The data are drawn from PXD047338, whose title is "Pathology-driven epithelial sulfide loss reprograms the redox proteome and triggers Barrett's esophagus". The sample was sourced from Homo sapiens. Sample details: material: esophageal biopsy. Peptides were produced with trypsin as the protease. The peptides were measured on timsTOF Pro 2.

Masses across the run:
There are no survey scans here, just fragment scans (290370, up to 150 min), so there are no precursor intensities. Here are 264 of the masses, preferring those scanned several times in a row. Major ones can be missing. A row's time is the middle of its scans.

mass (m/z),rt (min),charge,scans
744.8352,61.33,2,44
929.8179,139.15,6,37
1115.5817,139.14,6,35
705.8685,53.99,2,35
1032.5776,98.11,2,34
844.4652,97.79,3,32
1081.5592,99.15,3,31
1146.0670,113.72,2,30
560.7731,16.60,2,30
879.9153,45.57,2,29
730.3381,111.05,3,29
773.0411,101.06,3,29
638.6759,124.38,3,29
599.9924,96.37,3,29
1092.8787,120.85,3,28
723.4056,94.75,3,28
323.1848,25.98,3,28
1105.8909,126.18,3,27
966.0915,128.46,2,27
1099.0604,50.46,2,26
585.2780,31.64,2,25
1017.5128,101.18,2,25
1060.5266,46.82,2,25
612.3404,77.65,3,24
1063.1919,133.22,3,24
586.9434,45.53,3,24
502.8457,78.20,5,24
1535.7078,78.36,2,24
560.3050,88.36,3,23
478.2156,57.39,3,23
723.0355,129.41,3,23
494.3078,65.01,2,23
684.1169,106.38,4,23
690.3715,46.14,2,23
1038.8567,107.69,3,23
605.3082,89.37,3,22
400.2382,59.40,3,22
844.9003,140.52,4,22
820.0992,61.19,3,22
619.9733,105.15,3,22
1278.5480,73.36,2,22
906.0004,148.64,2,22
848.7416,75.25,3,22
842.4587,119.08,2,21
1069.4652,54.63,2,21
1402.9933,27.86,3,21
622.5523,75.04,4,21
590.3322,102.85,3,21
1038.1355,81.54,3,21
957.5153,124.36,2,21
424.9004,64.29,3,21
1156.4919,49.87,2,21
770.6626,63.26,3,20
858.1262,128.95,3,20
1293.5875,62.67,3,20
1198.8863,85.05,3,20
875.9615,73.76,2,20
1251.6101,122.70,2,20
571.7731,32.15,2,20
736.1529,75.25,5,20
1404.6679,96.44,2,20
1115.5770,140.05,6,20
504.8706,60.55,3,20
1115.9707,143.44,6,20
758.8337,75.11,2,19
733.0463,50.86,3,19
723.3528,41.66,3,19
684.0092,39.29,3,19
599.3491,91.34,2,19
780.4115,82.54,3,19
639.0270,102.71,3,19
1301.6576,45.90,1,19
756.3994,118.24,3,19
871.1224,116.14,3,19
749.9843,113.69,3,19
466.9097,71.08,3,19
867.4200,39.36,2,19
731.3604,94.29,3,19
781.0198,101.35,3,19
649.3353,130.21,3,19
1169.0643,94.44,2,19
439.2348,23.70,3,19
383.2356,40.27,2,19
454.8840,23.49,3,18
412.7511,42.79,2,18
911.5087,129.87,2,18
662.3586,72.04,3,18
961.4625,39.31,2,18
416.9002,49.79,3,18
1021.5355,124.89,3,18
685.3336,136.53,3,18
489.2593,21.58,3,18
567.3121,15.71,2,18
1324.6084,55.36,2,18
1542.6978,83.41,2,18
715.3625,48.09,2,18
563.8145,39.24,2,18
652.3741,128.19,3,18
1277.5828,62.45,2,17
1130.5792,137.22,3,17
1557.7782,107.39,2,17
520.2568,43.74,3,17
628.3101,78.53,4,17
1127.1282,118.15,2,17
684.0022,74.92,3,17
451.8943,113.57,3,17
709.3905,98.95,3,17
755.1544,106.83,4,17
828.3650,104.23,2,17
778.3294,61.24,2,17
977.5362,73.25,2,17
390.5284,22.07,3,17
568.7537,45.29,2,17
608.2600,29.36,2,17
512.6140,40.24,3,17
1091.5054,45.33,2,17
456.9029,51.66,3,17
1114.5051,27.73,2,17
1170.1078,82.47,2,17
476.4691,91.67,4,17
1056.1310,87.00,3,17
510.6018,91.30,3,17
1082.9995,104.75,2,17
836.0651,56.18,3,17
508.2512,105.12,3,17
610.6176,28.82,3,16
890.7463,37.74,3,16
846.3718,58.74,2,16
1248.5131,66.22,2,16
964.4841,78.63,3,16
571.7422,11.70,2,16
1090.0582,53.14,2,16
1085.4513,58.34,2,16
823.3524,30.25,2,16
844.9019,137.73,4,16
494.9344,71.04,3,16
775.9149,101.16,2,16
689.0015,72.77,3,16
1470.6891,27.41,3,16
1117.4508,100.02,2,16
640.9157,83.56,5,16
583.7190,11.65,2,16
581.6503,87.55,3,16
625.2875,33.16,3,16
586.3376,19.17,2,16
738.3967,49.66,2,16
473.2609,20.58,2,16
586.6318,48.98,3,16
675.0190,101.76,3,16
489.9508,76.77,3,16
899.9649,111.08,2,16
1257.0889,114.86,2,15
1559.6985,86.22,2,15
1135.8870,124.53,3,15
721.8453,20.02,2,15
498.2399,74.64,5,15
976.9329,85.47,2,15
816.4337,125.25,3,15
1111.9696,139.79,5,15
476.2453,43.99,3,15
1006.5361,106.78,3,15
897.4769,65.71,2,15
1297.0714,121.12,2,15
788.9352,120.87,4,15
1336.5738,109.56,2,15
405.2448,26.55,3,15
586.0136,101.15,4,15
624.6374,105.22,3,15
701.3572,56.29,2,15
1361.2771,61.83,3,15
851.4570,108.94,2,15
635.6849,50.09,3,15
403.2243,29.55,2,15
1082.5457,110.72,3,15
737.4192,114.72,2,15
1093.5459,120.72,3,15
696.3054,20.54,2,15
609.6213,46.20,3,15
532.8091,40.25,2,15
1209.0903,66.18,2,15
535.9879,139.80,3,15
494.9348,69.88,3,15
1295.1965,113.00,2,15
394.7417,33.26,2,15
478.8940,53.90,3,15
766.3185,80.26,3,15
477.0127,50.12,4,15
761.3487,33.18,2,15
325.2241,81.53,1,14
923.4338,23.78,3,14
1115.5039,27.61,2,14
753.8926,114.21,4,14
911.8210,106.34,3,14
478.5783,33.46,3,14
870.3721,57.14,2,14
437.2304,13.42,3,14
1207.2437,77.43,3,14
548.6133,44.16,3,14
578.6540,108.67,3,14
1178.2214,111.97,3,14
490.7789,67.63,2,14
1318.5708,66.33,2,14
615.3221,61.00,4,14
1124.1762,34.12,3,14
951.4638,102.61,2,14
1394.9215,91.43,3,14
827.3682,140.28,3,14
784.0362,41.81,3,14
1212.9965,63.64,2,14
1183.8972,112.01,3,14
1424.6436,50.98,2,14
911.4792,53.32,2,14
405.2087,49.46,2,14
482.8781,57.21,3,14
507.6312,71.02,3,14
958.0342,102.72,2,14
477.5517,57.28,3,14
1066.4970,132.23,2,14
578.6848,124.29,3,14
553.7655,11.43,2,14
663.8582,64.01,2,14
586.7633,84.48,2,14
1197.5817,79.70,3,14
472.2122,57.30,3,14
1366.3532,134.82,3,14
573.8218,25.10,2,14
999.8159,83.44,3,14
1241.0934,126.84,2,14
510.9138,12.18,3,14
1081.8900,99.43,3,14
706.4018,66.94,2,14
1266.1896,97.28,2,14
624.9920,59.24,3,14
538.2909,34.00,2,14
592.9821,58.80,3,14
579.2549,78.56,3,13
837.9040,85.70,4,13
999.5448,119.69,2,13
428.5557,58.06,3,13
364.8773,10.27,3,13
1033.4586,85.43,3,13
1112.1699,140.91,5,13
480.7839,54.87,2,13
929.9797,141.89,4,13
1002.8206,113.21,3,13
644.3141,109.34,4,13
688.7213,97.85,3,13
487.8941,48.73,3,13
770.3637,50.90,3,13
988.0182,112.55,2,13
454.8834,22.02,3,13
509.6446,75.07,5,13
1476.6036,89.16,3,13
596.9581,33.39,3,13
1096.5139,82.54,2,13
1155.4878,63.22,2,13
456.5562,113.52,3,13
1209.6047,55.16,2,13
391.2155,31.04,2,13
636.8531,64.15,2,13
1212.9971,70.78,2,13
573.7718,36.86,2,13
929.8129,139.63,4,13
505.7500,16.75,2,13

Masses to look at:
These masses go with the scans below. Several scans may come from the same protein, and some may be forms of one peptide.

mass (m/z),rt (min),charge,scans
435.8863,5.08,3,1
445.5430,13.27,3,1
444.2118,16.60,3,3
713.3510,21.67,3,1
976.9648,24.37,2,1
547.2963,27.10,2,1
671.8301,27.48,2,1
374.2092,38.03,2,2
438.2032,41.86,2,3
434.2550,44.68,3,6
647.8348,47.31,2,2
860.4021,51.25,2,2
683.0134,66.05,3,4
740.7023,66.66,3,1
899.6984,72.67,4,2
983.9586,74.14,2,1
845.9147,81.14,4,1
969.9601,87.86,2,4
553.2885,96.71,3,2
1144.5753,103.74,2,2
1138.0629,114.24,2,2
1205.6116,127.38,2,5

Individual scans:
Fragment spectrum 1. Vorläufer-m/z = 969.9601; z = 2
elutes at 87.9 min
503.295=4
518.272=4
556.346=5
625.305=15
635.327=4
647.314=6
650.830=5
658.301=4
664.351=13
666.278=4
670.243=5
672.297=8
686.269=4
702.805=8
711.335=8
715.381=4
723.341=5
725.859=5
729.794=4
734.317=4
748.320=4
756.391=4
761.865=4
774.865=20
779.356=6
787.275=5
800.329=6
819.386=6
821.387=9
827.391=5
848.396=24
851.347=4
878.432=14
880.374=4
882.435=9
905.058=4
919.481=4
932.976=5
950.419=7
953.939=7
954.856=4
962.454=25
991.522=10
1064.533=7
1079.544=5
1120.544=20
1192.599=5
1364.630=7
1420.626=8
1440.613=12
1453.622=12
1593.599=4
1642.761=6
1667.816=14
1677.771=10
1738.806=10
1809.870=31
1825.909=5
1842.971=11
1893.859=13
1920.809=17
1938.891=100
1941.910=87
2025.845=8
Peaks accounted for: nothing assigned
Peptide call: none found

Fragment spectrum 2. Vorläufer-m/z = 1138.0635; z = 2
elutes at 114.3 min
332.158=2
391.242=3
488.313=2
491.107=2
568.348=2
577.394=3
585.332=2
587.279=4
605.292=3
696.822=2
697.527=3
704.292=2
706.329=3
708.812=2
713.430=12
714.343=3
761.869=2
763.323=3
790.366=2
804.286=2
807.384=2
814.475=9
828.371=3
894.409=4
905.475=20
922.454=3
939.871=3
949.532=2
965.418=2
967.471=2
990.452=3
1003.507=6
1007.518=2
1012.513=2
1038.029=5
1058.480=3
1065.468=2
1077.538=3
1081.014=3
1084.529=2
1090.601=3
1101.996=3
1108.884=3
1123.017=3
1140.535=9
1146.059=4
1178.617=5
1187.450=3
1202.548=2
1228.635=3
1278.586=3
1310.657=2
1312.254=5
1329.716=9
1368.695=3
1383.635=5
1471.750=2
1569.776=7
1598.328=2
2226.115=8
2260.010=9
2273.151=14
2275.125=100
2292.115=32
Peaks accounted for: 2275.125 = prec, 713.430 = y6, 814.475 = y7, 1569.776 = y14, 1038.029 = y19^2+, 894.409 = b9, 587.279 = b6-18, 706.329 = b7, 1090.601 = y9, 605.292 = b6, 807.384 = b8, 488.313 = y4
Peptide call: SLAM[+15.9949]SVTTSGFSEFTPQSILR
Confidence: strong, 90%
Protein: Protein ELYS (AHCTF1, Q8WYP5)

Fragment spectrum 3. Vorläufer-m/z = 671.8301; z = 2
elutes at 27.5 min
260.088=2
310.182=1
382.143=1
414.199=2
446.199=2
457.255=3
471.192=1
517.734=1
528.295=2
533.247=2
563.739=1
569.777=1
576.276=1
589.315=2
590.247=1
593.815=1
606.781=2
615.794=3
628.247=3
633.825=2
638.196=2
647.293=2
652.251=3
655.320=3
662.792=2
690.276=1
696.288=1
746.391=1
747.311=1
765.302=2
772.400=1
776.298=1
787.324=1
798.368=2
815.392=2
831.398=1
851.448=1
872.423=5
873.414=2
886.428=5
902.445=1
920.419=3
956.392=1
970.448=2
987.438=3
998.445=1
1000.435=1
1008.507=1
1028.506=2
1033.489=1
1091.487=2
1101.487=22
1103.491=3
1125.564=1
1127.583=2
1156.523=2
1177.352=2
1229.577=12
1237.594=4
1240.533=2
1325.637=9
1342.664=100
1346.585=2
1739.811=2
Peaks accounted for: 1342.664 = prec, 1101.487 = y9, 1229.577 = y10, 872.423 = y7, 886.428 = b8, 987.438 = y8, 798.368 = b7-17, 815.392 = b7, 606.781 = y10-17^2+, 1033.489 = b9, 310.182 = y2
Peptide call: LKNDNTEAFYK
Confidence: very strong, 99%
Protein: DnaJ homolog subfamily C member 3 (DNAJC3, Q13217)

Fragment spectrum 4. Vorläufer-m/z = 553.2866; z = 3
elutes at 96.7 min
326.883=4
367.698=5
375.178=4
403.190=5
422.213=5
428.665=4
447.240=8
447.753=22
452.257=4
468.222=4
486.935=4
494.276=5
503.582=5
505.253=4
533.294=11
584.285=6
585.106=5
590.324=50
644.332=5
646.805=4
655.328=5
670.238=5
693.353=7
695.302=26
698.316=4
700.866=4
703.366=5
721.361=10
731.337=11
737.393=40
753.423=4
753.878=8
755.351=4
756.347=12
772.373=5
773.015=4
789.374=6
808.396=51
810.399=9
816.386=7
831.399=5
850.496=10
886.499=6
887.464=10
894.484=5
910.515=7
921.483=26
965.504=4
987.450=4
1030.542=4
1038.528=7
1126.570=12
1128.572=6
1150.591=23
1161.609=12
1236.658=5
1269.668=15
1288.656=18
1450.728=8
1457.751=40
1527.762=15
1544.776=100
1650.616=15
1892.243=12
Peaks accounted for: 1544.776 = y14, 808.396 = b8, 590.324 = y5, 1457.751 = y13, 737.393 = y6, 921.483 = b9, 1150.591 = y10, 1527.762 = y14-17, 850.496 = y7, 644.332 = y11^2+, 403.190 = y3-17, 965.504 = y8, 700.866 = y12^2+
Peptide call: LSGLHGQDLFGIWSK
Confidence: strong, 90%
Protein: Prostatic acid phosphatase (ACP3, P15309)

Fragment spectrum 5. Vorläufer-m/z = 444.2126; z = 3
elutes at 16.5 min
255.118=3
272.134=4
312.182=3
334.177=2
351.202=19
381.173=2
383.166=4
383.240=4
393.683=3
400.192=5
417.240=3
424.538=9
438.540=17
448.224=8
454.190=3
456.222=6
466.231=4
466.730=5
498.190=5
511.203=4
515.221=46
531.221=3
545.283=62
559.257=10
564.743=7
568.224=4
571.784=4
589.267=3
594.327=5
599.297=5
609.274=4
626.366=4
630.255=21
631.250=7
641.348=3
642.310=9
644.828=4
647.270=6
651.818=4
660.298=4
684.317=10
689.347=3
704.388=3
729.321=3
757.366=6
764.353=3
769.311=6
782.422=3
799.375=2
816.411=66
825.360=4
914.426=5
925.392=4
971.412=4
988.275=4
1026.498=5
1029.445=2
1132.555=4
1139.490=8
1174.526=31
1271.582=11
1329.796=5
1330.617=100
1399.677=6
Peaks accounted for: 816.411 = y6, 545.283 = y4, 515.221 = b5, 1174.526 = y10, 630.255 = b6, 351.202 = y5^2+, 438.540 = prec-17^3+, 559.257 = y9^2+, 448.224 = y3, 1139.490 = b10-17, 769.311 = b7-17, 456.222 = DRPS internal, 914.426 = y7-17, 498.190 = b5-17, 400.192 = b4, 383.166 = b4-17, 466.231 = y7^2+, 272.134 = DR internal, 393.683 = b7^2+, 1029.445 = y8-17, 799.375 = y6-17
Peptide call: RGADDDRPSWR
Confidence: very strong, 99%
Protein: Eukaryotic translation initiation factor 3 subunit A (EIF3A, Q14152)

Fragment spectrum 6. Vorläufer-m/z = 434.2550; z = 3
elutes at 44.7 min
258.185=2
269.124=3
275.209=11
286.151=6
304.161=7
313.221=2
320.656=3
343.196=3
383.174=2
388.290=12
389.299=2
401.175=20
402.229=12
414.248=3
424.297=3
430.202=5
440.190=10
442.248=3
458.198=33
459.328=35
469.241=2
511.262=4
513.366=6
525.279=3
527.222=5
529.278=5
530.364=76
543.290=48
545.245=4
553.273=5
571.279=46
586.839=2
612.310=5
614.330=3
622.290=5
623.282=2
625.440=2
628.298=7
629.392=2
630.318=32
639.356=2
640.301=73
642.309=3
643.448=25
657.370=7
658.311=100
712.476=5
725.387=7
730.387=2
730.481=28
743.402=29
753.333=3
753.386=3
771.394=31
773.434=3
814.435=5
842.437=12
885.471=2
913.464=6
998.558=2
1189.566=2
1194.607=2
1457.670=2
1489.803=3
Peaks accounted for: 459.328 = y4, 842.437 = b7, 388.290 = y3, 275.209 = y2, 913.464 = b8, 814.435 = a7, 258.185 = y2-17, 885.471 = a8, 586.839 = y10^2+
Peptide call: KELDEQVALKK
Confidence: strong, 85%
Other possibilities: another sequence or form, very weak, 15%
Protein: Coiled-coil domain-containing protein 66 (CCDC66, A2RUB6)

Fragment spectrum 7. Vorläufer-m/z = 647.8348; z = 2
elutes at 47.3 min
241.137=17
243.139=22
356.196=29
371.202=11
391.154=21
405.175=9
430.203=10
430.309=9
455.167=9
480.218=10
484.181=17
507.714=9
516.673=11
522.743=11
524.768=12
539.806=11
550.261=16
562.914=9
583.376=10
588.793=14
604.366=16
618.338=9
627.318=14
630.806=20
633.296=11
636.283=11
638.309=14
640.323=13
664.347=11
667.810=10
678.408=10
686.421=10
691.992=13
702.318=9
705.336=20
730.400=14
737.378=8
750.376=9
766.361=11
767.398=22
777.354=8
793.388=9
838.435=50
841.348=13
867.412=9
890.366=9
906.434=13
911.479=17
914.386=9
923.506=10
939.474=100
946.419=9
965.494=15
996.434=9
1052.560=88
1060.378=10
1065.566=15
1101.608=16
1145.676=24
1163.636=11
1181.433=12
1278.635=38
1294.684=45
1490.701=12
Peaks accounted for: 939.474 = y9, 1052.560 = y10, 838.435 = y8, 356.196 = b3, 767.398 = y7, 604.366 = y6, 750.376 = y7-17, 946.419 = b9-18, 430.309 = y4
Peptide call: NQLTAM[+31.9898]SSVLAK
Confidence: strong, 90%
Protein: Eukaryotic translation initiation factor 3 subunit A (EIF3A, Q14152)

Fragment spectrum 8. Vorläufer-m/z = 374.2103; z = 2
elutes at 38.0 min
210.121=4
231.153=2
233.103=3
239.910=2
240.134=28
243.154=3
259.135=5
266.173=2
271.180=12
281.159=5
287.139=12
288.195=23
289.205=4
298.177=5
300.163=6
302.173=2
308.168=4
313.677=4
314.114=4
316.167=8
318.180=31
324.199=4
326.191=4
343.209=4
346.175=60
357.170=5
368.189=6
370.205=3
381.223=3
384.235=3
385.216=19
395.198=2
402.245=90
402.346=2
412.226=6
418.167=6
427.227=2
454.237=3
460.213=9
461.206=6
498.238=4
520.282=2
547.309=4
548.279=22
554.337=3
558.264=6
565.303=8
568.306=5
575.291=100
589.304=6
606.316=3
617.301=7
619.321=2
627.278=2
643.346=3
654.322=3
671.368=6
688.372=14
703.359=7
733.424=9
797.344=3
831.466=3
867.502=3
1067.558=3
Peaks accounted for: nothing assigned
Peptide call: no confident match

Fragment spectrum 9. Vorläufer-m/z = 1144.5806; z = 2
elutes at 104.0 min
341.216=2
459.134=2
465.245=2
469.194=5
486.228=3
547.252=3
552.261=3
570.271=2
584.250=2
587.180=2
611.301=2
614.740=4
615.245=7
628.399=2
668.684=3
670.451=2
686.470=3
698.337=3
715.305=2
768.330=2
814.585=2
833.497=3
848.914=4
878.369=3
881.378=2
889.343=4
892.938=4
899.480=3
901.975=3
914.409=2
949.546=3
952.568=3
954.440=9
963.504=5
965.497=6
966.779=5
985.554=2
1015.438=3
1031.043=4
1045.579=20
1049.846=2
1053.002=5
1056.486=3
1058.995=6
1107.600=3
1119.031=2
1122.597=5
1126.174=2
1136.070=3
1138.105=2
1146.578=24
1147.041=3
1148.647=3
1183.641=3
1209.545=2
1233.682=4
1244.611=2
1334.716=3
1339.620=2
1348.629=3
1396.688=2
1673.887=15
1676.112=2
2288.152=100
Peaks accounted for: 2288.152 = prec, 1045.579 = y9, 1673.887 = y15, 954.440 = b8, 469.194 = b4-17, 1233.682 = y11, 833.497 = y7, 901.975 = y16^2+, 486.228 = b4, 1334.716 = y12, 1136.070 = prec-17^2+
Peptide call: VEEQEPELTSTPN[+0.9840]FVVEVIK
Confidence: weak, 50%
Other possibilities: another sequence or form, weak, 50%
Protein: Complement component 1 Q subcomponent-binding protein, mitochondrial (C1QBP, Q07021), if the peptide is right

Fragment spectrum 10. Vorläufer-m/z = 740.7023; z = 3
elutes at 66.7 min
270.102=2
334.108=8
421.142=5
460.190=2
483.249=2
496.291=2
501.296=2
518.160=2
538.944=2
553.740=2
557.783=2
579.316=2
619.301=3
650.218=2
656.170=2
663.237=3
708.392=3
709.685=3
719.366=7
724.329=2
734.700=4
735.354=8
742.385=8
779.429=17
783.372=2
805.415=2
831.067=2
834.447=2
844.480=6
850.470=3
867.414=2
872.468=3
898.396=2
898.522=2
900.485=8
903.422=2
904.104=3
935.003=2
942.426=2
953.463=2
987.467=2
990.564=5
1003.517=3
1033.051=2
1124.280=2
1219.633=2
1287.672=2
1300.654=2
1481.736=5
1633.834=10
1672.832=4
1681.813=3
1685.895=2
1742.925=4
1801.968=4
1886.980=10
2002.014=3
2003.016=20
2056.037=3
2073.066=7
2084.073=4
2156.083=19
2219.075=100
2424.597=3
Peaks accounted for: 779.429 = y14^2+, 1886.980 = y18, 334.108 = b3, 900.485 = y17^2+, 2073.066 = y20, 719.366 = prec-64^3+, 990.564 = y9, 421.142 = b4, 734.700 = prec-18^3+, 1742.925 = y16, 2056.037 = y20-17, 2002.014 = y19, 708.392 = y6, 663.237 = b7, 1685.895 = y15, 834.447 = y15-18^2+, 935.003 = y18-18^2+
Peptide call: M[+15.9949]ADSGGQPQLTQPGKLTEAFK
Confidence: strong, 90%
Protein: Protein NDRG2 (NDRG2, Q9UN36)

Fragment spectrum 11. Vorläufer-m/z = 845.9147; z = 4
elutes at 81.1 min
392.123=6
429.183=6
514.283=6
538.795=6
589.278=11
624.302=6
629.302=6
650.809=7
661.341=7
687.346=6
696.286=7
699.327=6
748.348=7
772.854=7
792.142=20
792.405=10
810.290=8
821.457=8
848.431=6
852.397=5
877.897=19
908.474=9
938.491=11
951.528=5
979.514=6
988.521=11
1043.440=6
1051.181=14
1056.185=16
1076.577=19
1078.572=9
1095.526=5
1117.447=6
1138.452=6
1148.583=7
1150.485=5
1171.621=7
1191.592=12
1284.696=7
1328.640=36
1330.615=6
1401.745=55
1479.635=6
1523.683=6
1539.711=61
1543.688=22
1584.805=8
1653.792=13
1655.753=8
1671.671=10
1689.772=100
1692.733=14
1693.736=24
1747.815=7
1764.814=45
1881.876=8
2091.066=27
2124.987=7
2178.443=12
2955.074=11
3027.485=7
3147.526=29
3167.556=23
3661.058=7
Peaks accounted for: 1539.711 = b28^2+, 1401.745 = y12, 1328.640 = b25-17^2+, 3147.526 = y28-18, 2091.066 = y19, 1543.688 = b14, 792.142 = y28^4+, 1076.577 = y9, 877.897 = b16^2+, 1191.592 = y10, 908.474 = y7, 821.457 = y6, 979.514 = y8, 538.795 = y9^2+, 1095.526 = b20^2+
Peptide call: SQPM[+15.9949]M[+31.9898]PVSRPMGPVPNPQPIDPASLEEFKR
Confidence: very weak, 10%
Other possibilities: SQPMM[+15.9949]PVSRPM[+31.9898]GPVPNPQPIDPASLEEFKR, very weak, 10%; SQPM[+15.9949]MPVSRPM[+31.9898]GPVPNPQPIDPASLEEFKR, very weak, 10%; another sequence or form, moderate, 70%
Localization is not certain.
Protein: Plasmalemma vesicle-associated protein (PLVAP, Q9BX97), if the peptide is right

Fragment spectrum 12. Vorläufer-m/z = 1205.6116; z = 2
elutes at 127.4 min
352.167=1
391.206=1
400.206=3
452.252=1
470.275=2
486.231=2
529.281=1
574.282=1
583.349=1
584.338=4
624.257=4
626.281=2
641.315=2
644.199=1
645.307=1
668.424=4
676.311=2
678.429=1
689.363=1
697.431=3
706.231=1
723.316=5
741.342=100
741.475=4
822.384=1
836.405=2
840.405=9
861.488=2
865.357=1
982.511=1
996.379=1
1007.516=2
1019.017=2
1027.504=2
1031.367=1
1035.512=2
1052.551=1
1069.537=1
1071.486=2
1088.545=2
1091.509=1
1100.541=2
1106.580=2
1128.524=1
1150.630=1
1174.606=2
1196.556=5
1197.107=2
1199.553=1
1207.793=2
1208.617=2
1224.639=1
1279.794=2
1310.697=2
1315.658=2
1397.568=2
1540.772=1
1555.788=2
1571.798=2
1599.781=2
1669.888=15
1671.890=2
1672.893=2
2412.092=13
Peaks accounted for: 741.342 = y8, 1669.888 = b15, 840.405 = y9, 1100.541 = y11, 1197.107 = prec-17^2+, 1310.697 = b12, 1599.781 = y16, 626.281 = y7-18, 452.252 = b4-18, 678.429 = b6-18, 822.384 = y9-18, 982.511 = b9, 583.349 = b5
Peptide call: LDQILLN[+0.9840]GNNITM[+15.9949]LVPGGEGPEV
Confidence: moderate, 80%
Other possibilities: LDQILLNGN[+0.9840]NITM[+15.9949]LVPGGEGPEV, very weak, 5%
Localization is not certain.
Protein: U6 snRNA-associated Sm-like protein LSm5 (LSM5, Q9Y4Y9)

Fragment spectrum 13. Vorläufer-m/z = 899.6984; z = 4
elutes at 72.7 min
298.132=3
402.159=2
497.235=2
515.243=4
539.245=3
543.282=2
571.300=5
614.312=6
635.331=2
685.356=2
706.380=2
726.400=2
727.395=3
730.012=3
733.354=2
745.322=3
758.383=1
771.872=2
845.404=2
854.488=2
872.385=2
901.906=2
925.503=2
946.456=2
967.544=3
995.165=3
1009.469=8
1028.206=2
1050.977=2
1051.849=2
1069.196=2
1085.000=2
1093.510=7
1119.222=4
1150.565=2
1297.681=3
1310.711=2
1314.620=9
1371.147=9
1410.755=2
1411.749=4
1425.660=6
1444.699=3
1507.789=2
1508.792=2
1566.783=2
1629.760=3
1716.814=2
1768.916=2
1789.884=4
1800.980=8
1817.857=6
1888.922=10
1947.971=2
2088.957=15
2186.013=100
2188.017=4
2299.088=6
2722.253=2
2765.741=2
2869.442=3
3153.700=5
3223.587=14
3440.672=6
Peaks accounted for: 2186.013 = y22, 2088.957 = y21, 3223.587 = y32, 1888.922 = y19, 1371.147 = y27^2+, 1314.620 = y13, 1009.469 = y20^2+, 1093.510 = y22^2+, 1425.660 = y14-18, 2299.088 = y23, 1817.857 = y18, 614.312 = b7, 515.243 = b6, 1297.681 = b13, 727.395 = b8, 1629.760 = y16, 845.404 = y9, 771.872 = y15^2+, 543.282 = y5, 1410.755 = b14, 1508.792 = b15 M+1, 1085.000 = y22-17^2+, 1507.789 = b15, 497.235 = b6-18, 1716.814 = y17, 758.383 = y8
Peptide call: GVSEAAVLKPSEELPAEATSSVEPEKDSGSAAEAPR
Confidence: very strong, 99%
Protein: SR-related and CTD-associated factor 4 (SCAF4, O95104)

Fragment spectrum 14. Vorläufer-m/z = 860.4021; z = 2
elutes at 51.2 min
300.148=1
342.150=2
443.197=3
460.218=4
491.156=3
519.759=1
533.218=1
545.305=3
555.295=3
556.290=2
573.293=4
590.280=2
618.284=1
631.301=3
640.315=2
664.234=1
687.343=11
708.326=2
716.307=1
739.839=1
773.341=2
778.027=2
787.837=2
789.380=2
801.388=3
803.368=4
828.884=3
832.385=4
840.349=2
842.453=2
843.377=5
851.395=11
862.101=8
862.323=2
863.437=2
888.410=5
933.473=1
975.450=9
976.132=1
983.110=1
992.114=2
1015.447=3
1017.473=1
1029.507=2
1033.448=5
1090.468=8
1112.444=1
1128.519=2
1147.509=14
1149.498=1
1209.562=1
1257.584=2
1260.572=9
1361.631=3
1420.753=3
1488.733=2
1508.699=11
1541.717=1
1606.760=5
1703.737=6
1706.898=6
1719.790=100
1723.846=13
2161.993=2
Peaks accounted for: 1719.790 = prec, 1147.509 = y11, 1508.699 = y14, 687.343 = y6, 851.395 = prec-18^2+, 975.450 = y9, 1260.572 = y12, 1090.468 = y10, 888.410 = y8, 1033.448 = b10, 803.368 = y15^2+, 573.293 = b5, 460.218 = b4, 832.385 = b8, 443.197 = b4-17, 545.305 = a5, 555.295 = b5-18, 1015.447 = b10-18, 1361.631 = y13, 801.388 = y7, 590.280 = y5, 342.150 = b3-17
Peptide call: NPFTLGDSSNPGQTER
Confidence: very strong, 99%
Protein: Zinc finger protein ZPR1 (ZPR1, O75312)

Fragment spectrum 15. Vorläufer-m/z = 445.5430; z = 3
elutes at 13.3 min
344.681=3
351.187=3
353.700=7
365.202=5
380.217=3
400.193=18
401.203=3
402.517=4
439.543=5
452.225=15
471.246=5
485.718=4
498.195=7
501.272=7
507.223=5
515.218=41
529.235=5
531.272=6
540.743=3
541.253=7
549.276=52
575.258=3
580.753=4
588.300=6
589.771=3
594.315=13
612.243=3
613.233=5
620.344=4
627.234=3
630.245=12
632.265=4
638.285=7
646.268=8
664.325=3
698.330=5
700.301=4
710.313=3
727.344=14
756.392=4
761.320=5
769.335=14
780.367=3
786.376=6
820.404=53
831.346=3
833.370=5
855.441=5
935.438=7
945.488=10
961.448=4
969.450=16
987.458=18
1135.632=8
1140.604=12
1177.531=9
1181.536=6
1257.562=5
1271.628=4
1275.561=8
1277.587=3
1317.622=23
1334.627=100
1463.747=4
Relative to scan 5, the neutral mass is about 3.99 Da heavier. Shared peaks include scan 5's b4, b5 and b6. Moved by the same mass: that scan's y3 to 452.225, y4 to 549.276, y6 to 820.404.
Peaks accounted for: 820.404 = y6, 549.276 = y4, 515.218 = b5, 400.193 = b4, 452.225 = y3, 630.245 = b6, 935.438 = y7, 498.195 = b5-17, 531.272 = y4-18, 439.543 = prec-18^3+, 580.753 = b10^2+, 485.718 = b9^2+, 344.681 = y5-17^2+, 612.243 = b6-18
Peptide call: RGADDDRPSW[+3.9949]R
Confidence: strong, 90%
Protein: Eukaryotic translation initiation factor 3 subunit A (EIF3A, Q14152)

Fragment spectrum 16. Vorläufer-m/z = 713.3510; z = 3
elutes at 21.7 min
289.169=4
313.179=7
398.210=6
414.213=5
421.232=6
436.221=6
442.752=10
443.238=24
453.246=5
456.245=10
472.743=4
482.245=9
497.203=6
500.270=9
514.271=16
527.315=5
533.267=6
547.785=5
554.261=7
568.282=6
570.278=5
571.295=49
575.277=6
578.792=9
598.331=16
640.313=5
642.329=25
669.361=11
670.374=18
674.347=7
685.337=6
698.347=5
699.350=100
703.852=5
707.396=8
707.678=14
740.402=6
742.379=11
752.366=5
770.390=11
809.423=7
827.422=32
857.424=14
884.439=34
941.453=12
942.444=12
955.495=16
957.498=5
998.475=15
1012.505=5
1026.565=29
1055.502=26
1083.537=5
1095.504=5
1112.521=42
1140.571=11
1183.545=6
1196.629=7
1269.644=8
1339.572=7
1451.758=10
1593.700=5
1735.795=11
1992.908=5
Peaks accounted for: 699.350 = y9, 571.295 = y7, 1112.521 = y16, 884.439 = y12, 827.422 = b11, 1055.502 = y15, 642.329 = y8, 443.238 = y5, 514.271 = y6, 955.495 = b13, 598.331 = b8, 998.475 = y14, 707.678 = prec-17^3+, 941.453 = y13, 1735.795 = y25-18, 770.390 = y10, 1140.571 = b16, 669.361 = b9, 809.423 = b11-18, 554.261 = y7-17, 533.267 = b15-18^2+, 1183.545 = y17, 740.402 = b10, 414.213 = y11^2+, 1095.504 = y16-17, 1083.537 = b15
Peptide call: GKGAAAAAAASGAAGGGGGGAGAGAPGGGR
Confidence: very strong, 99%
Protein: Integrator complex subunit 3 (INTS3, Q68E01)

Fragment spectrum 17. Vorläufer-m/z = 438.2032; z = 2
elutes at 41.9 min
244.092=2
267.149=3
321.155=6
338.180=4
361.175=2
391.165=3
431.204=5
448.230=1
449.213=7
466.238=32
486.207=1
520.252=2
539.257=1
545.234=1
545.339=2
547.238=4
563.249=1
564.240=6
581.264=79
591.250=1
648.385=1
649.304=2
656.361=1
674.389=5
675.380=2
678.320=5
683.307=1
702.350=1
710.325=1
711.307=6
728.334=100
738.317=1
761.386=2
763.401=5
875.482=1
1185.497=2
Peaks accounted for: 728.334 = y6, 581.264 = y5, 564.240 = y5-17, 711.307 = y6-17, 267.149 = a2, 563.249 = y5-18, 710.325 = y6-18
Peptide call: FFSM[+15.9949]AEK
Confidence: moderate, 75%
Other possibilities: another sequence or form, very weak, 25%
Protein: Tetratricopeptide repeat protein 21B (TTC21B, Q7Z4L5), if the peptide is right

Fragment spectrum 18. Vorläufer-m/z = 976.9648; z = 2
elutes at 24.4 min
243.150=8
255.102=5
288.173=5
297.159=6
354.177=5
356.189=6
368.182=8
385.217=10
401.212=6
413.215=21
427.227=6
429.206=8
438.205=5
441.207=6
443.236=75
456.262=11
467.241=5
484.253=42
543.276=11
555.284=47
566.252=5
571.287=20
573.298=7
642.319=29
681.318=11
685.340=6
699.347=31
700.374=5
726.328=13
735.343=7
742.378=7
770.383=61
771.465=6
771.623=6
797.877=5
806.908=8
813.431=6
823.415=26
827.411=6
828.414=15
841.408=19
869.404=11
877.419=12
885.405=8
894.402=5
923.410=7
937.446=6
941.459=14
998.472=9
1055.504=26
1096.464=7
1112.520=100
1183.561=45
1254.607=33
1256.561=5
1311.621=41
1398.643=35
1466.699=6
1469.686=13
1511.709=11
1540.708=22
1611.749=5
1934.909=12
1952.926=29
Compared with scan 16, this peptide measures about 185.12 Da lighter. Recurring here: that scan's y5, y7, y13, y14, y15 and y16. Shifted by that mass: that scan's b8 to 413.215 (b6 here), b9 to 484.253 (b7 here), b10 to 555.284 (b8 here), b11 to 642.319 (b9 here), b13 to 770.383 (b11 here).
Peaks accounted for: 1112.520 = y16, 443.236 = y5, 770.383 = b11, 555.284 = b8, 1183.561 = b18, 484.253 = b7, 1311.621 = b20, 1398.643 = y20, 1254.607 = b19, 699.347 = b10, 642.319 = b9, 1952.926 = prec, 823.415 = b12-18, 1055.504 = y15, 1540.708 = y22, 413.215 = b6, 571.287 = y7, 841.408 = b12, 941.459 = y13, 1469.686 = y21, 726.328 = y21-18^2+, 877.419 = y25^2+, 681.318 = b10-18, 385.217 = a6, 998.472 = y14, 735.343 = y21^2+, 937.446 = b14-18, 827.411 = y11, 797.877 = y23-17^2+, 1611.749 = y23
Peptide call: GAAAAAAASGAAGGGGGGAGAGAPGGGR
Confidence: very strong, 99%
Protein: Integrator complex subunit 3 (INTS3, Q68E01)

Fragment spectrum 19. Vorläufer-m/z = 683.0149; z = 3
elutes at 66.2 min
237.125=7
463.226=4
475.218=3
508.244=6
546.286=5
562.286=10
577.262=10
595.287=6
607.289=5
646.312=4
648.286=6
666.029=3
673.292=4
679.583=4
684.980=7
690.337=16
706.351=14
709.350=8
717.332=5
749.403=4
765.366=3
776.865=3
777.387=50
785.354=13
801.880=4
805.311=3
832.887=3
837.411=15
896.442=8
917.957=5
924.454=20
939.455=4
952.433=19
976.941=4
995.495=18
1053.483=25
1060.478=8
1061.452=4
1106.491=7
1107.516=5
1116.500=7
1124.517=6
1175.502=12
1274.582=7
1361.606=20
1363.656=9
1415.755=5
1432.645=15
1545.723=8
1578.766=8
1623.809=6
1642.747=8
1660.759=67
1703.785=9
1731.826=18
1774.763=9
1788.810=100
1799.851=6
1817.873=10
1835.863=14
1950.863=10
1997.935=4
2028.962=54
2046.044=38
Peaks accounted for: nothing assigned
Peptide call: not identified
Seems to contain ions of: RLYGSEAFATDFQDSAAAK/3 at m/z 683.32, with 562.286 = y6, 690.337 = y7, 706.351 = b6, 777.387 = b7, 837.411 = y8, 924.454 = b8, 952.433 = y9, 995.495 = b9, 1053.483 = y10, 1124.517 = y11

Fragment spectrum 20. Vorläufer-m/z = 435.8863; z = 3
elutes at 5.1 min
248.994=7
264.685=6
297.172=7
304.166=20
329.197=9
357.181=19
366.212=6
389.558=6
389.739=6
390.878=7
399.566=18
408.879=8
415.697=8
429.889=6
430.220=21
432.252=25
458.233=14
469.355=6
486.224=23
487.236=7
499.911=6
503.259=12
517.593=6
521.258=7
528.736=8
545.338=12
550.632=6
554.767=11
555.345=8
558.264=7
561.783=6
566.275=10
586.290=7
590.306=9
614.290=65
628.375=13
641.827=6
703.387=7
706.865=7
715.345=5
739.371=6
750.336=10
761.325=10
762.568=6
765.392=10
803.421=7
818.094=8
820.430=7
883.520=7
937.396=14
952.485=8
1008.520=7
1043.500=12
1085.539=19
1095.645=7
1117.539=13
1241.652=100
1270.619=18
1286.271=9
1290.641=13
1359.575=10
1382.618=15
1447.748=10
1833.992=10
Peaks accounted for: 614.290 = b5, 432.252 = y3, 486.224 = b4, 430.220 = prec-17^3+, 304.166 = y2, 357.181 = b3, 458.233 = a4, 628.375 = y5-64, 545.338 = y4, 566.275 = b9^2+, 761.325 = b6, 329.197 = a3, 803.421 = y6-17, 586.290 = a5, 820.430 = y6, 429.889 = prec-18^3+
Peptide call: RAEEQM[+15.9949]LKER
Confidence: very strong, 99%
Protein: Eukaryotic translation initiation factor 3 subunit A (EIF3A, Q14152)

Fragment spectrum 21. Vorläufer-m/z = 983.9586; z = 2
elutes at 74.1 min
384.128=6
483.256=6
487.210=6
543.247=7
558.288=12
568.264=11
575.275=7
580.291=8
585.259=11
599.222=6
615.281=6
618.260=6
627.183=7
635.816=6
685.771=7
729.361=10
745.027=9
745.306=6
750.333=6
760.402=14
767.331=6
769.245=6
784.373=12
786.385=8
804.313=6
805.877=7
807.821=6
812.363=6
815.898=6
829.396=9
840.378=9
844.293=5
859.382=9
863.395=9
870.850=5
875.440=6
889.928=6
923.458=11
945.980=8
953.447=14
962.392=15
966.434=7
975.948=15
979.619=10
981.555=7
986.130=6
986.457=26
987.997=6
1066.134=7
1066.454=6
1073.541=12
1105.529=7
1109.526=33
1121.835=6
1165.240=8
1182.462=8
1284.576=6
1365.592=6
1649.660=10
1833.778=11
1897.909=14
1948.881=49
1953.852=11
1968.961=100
Peaks accounted for: 1109.526 = y9, 558.288 = b5, 784.373 = y6, 840.378 = b8-18, 767.331 = y6-17, 1066.454 = b10-18, 1284.576 = b12
Peptide call: ELDLSDANPEVTM[+15.9949]TM[+15.9949]LR
Confidence: strong, 90%
Protein: Rabankyrin-5 (ANKFY1, Q9P2R3)

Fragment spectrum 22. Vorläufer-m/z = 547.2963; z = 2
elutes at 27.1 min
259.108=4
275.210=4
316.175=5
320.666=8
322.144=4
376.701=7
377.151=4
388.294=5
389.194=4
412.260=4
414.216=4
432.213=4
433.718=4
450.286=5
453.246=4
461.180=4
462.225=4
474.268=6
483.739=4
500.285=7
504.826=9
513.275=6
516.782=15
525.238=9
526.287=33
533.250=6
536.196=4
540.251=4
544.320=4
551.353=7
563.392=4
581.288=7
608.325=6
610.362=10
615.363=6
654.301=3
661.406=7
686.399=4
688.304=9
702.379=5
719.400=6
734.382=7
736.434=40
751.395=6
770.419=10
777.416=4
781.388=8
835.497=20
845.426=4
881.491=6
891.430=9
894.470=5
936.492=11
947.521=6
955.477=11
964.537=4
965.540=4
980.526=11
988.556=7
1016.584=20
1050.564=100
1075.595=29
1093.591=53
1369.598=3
Peaks accounted for: 1093.591 = prec, 736.434 = y6, 835.497 = y7, 688.304 = b6-18, 525.238 = b5-18, 551.353 = y4, 947.521 = y8-17, 719.400 = y6-17, 474.268 = y8-17^2+, 388.294 = y3, 965.540 = y8 M+1, 964.537 = y8, 275.210 = y2
Peptide call: EEVGQYLKK
Confidence: very strong, 99%
Protein: Putative peptidyl-tRNA hydrolase PTRHD1 (PTRHD1, Q6GMV3)

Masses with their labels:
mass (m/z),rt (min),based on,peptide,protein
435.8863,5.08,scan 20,RAEEQM[+15.9949]LKER,EIF3A
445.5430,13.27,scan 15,RGADDDRPSW[+3.9949]R,EIF3A
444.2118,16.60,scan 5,RGADDDRPSWR,EIF3A
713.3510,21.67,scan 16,GKGAAAAAAASGAAGGGGGGAGAGAPGGGR,INTS3
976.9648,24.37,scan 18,GAAAAAAASGAAGGGGGGAGAGAPGGGR,INTS3
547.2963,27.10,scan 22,EEVGQYLKK,PTRHD1
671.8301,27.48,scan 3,LKNDNTEAFYK,DNAJC3
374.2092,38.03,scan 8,unlabelled,-
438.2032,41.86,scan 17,FFSM[+15.9949]AEK (uncertain),"TTC21B, if the peptide is right"
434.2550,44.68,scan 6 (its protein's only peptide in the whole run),KELDEQVALKK,CCDC66 (rests on one peptide)
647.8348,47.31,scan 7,NQLTAM[+31.9898]SSVLAK,EIF3A
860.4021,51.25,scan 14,NPFTLGDSSNPGQTER,ZPR1
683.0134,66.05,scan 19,unlabelled,-
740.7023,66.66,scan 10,M[+15.9949]ADSGGQPQLTQPGKLTEAFK,NDRG2
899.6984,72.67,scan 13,GVSEAAVLKPSEELPAEATSSVEPEKDSGSAAEAPR,SCAF4
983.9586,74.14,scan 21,ELDLSDANPEVTM[+15.9949]TM[+15.9949]LR,ANKFY1
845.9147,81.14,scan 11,SQPM[+15.9949]M[+31.9898]PVSRPMGPVPNPQPIDPASLEEFKR (only a guess),"PLVAP, if the peptide is right"
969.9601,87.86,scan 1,unlabelled,-
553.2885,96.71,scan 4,LSGLHGQDLFGIWSK,ACP3
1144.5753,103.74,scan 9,VEEQEPELTSTPN[+0.9840]FVVEVIK (uncertain),"C1QBP, if the peptide is right"
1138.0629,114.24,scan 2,SLAM[+15.9949]SVTTSGFSEFTPQSILR,AHCTF1
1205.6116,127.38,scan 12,LDQILLN[+0.9840]GNNITM[+15.9949]LVPGGEGPEV (site uncertain),LSM5

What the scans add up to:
- Scans 5, 7, 15 and 20: 3 peptides of Eukaryotic translation initiation factor 3 subunit A (EIF3A, Q14152). These scans cover residues 521-532, 817-826 and 980-990 of its 1382 residues.
- Scans 16 and 18: 2 peptides of Integrator complex subunit 3 (INTS3, Q68E01). These scans cover residues 6-35 of its 1043 residues.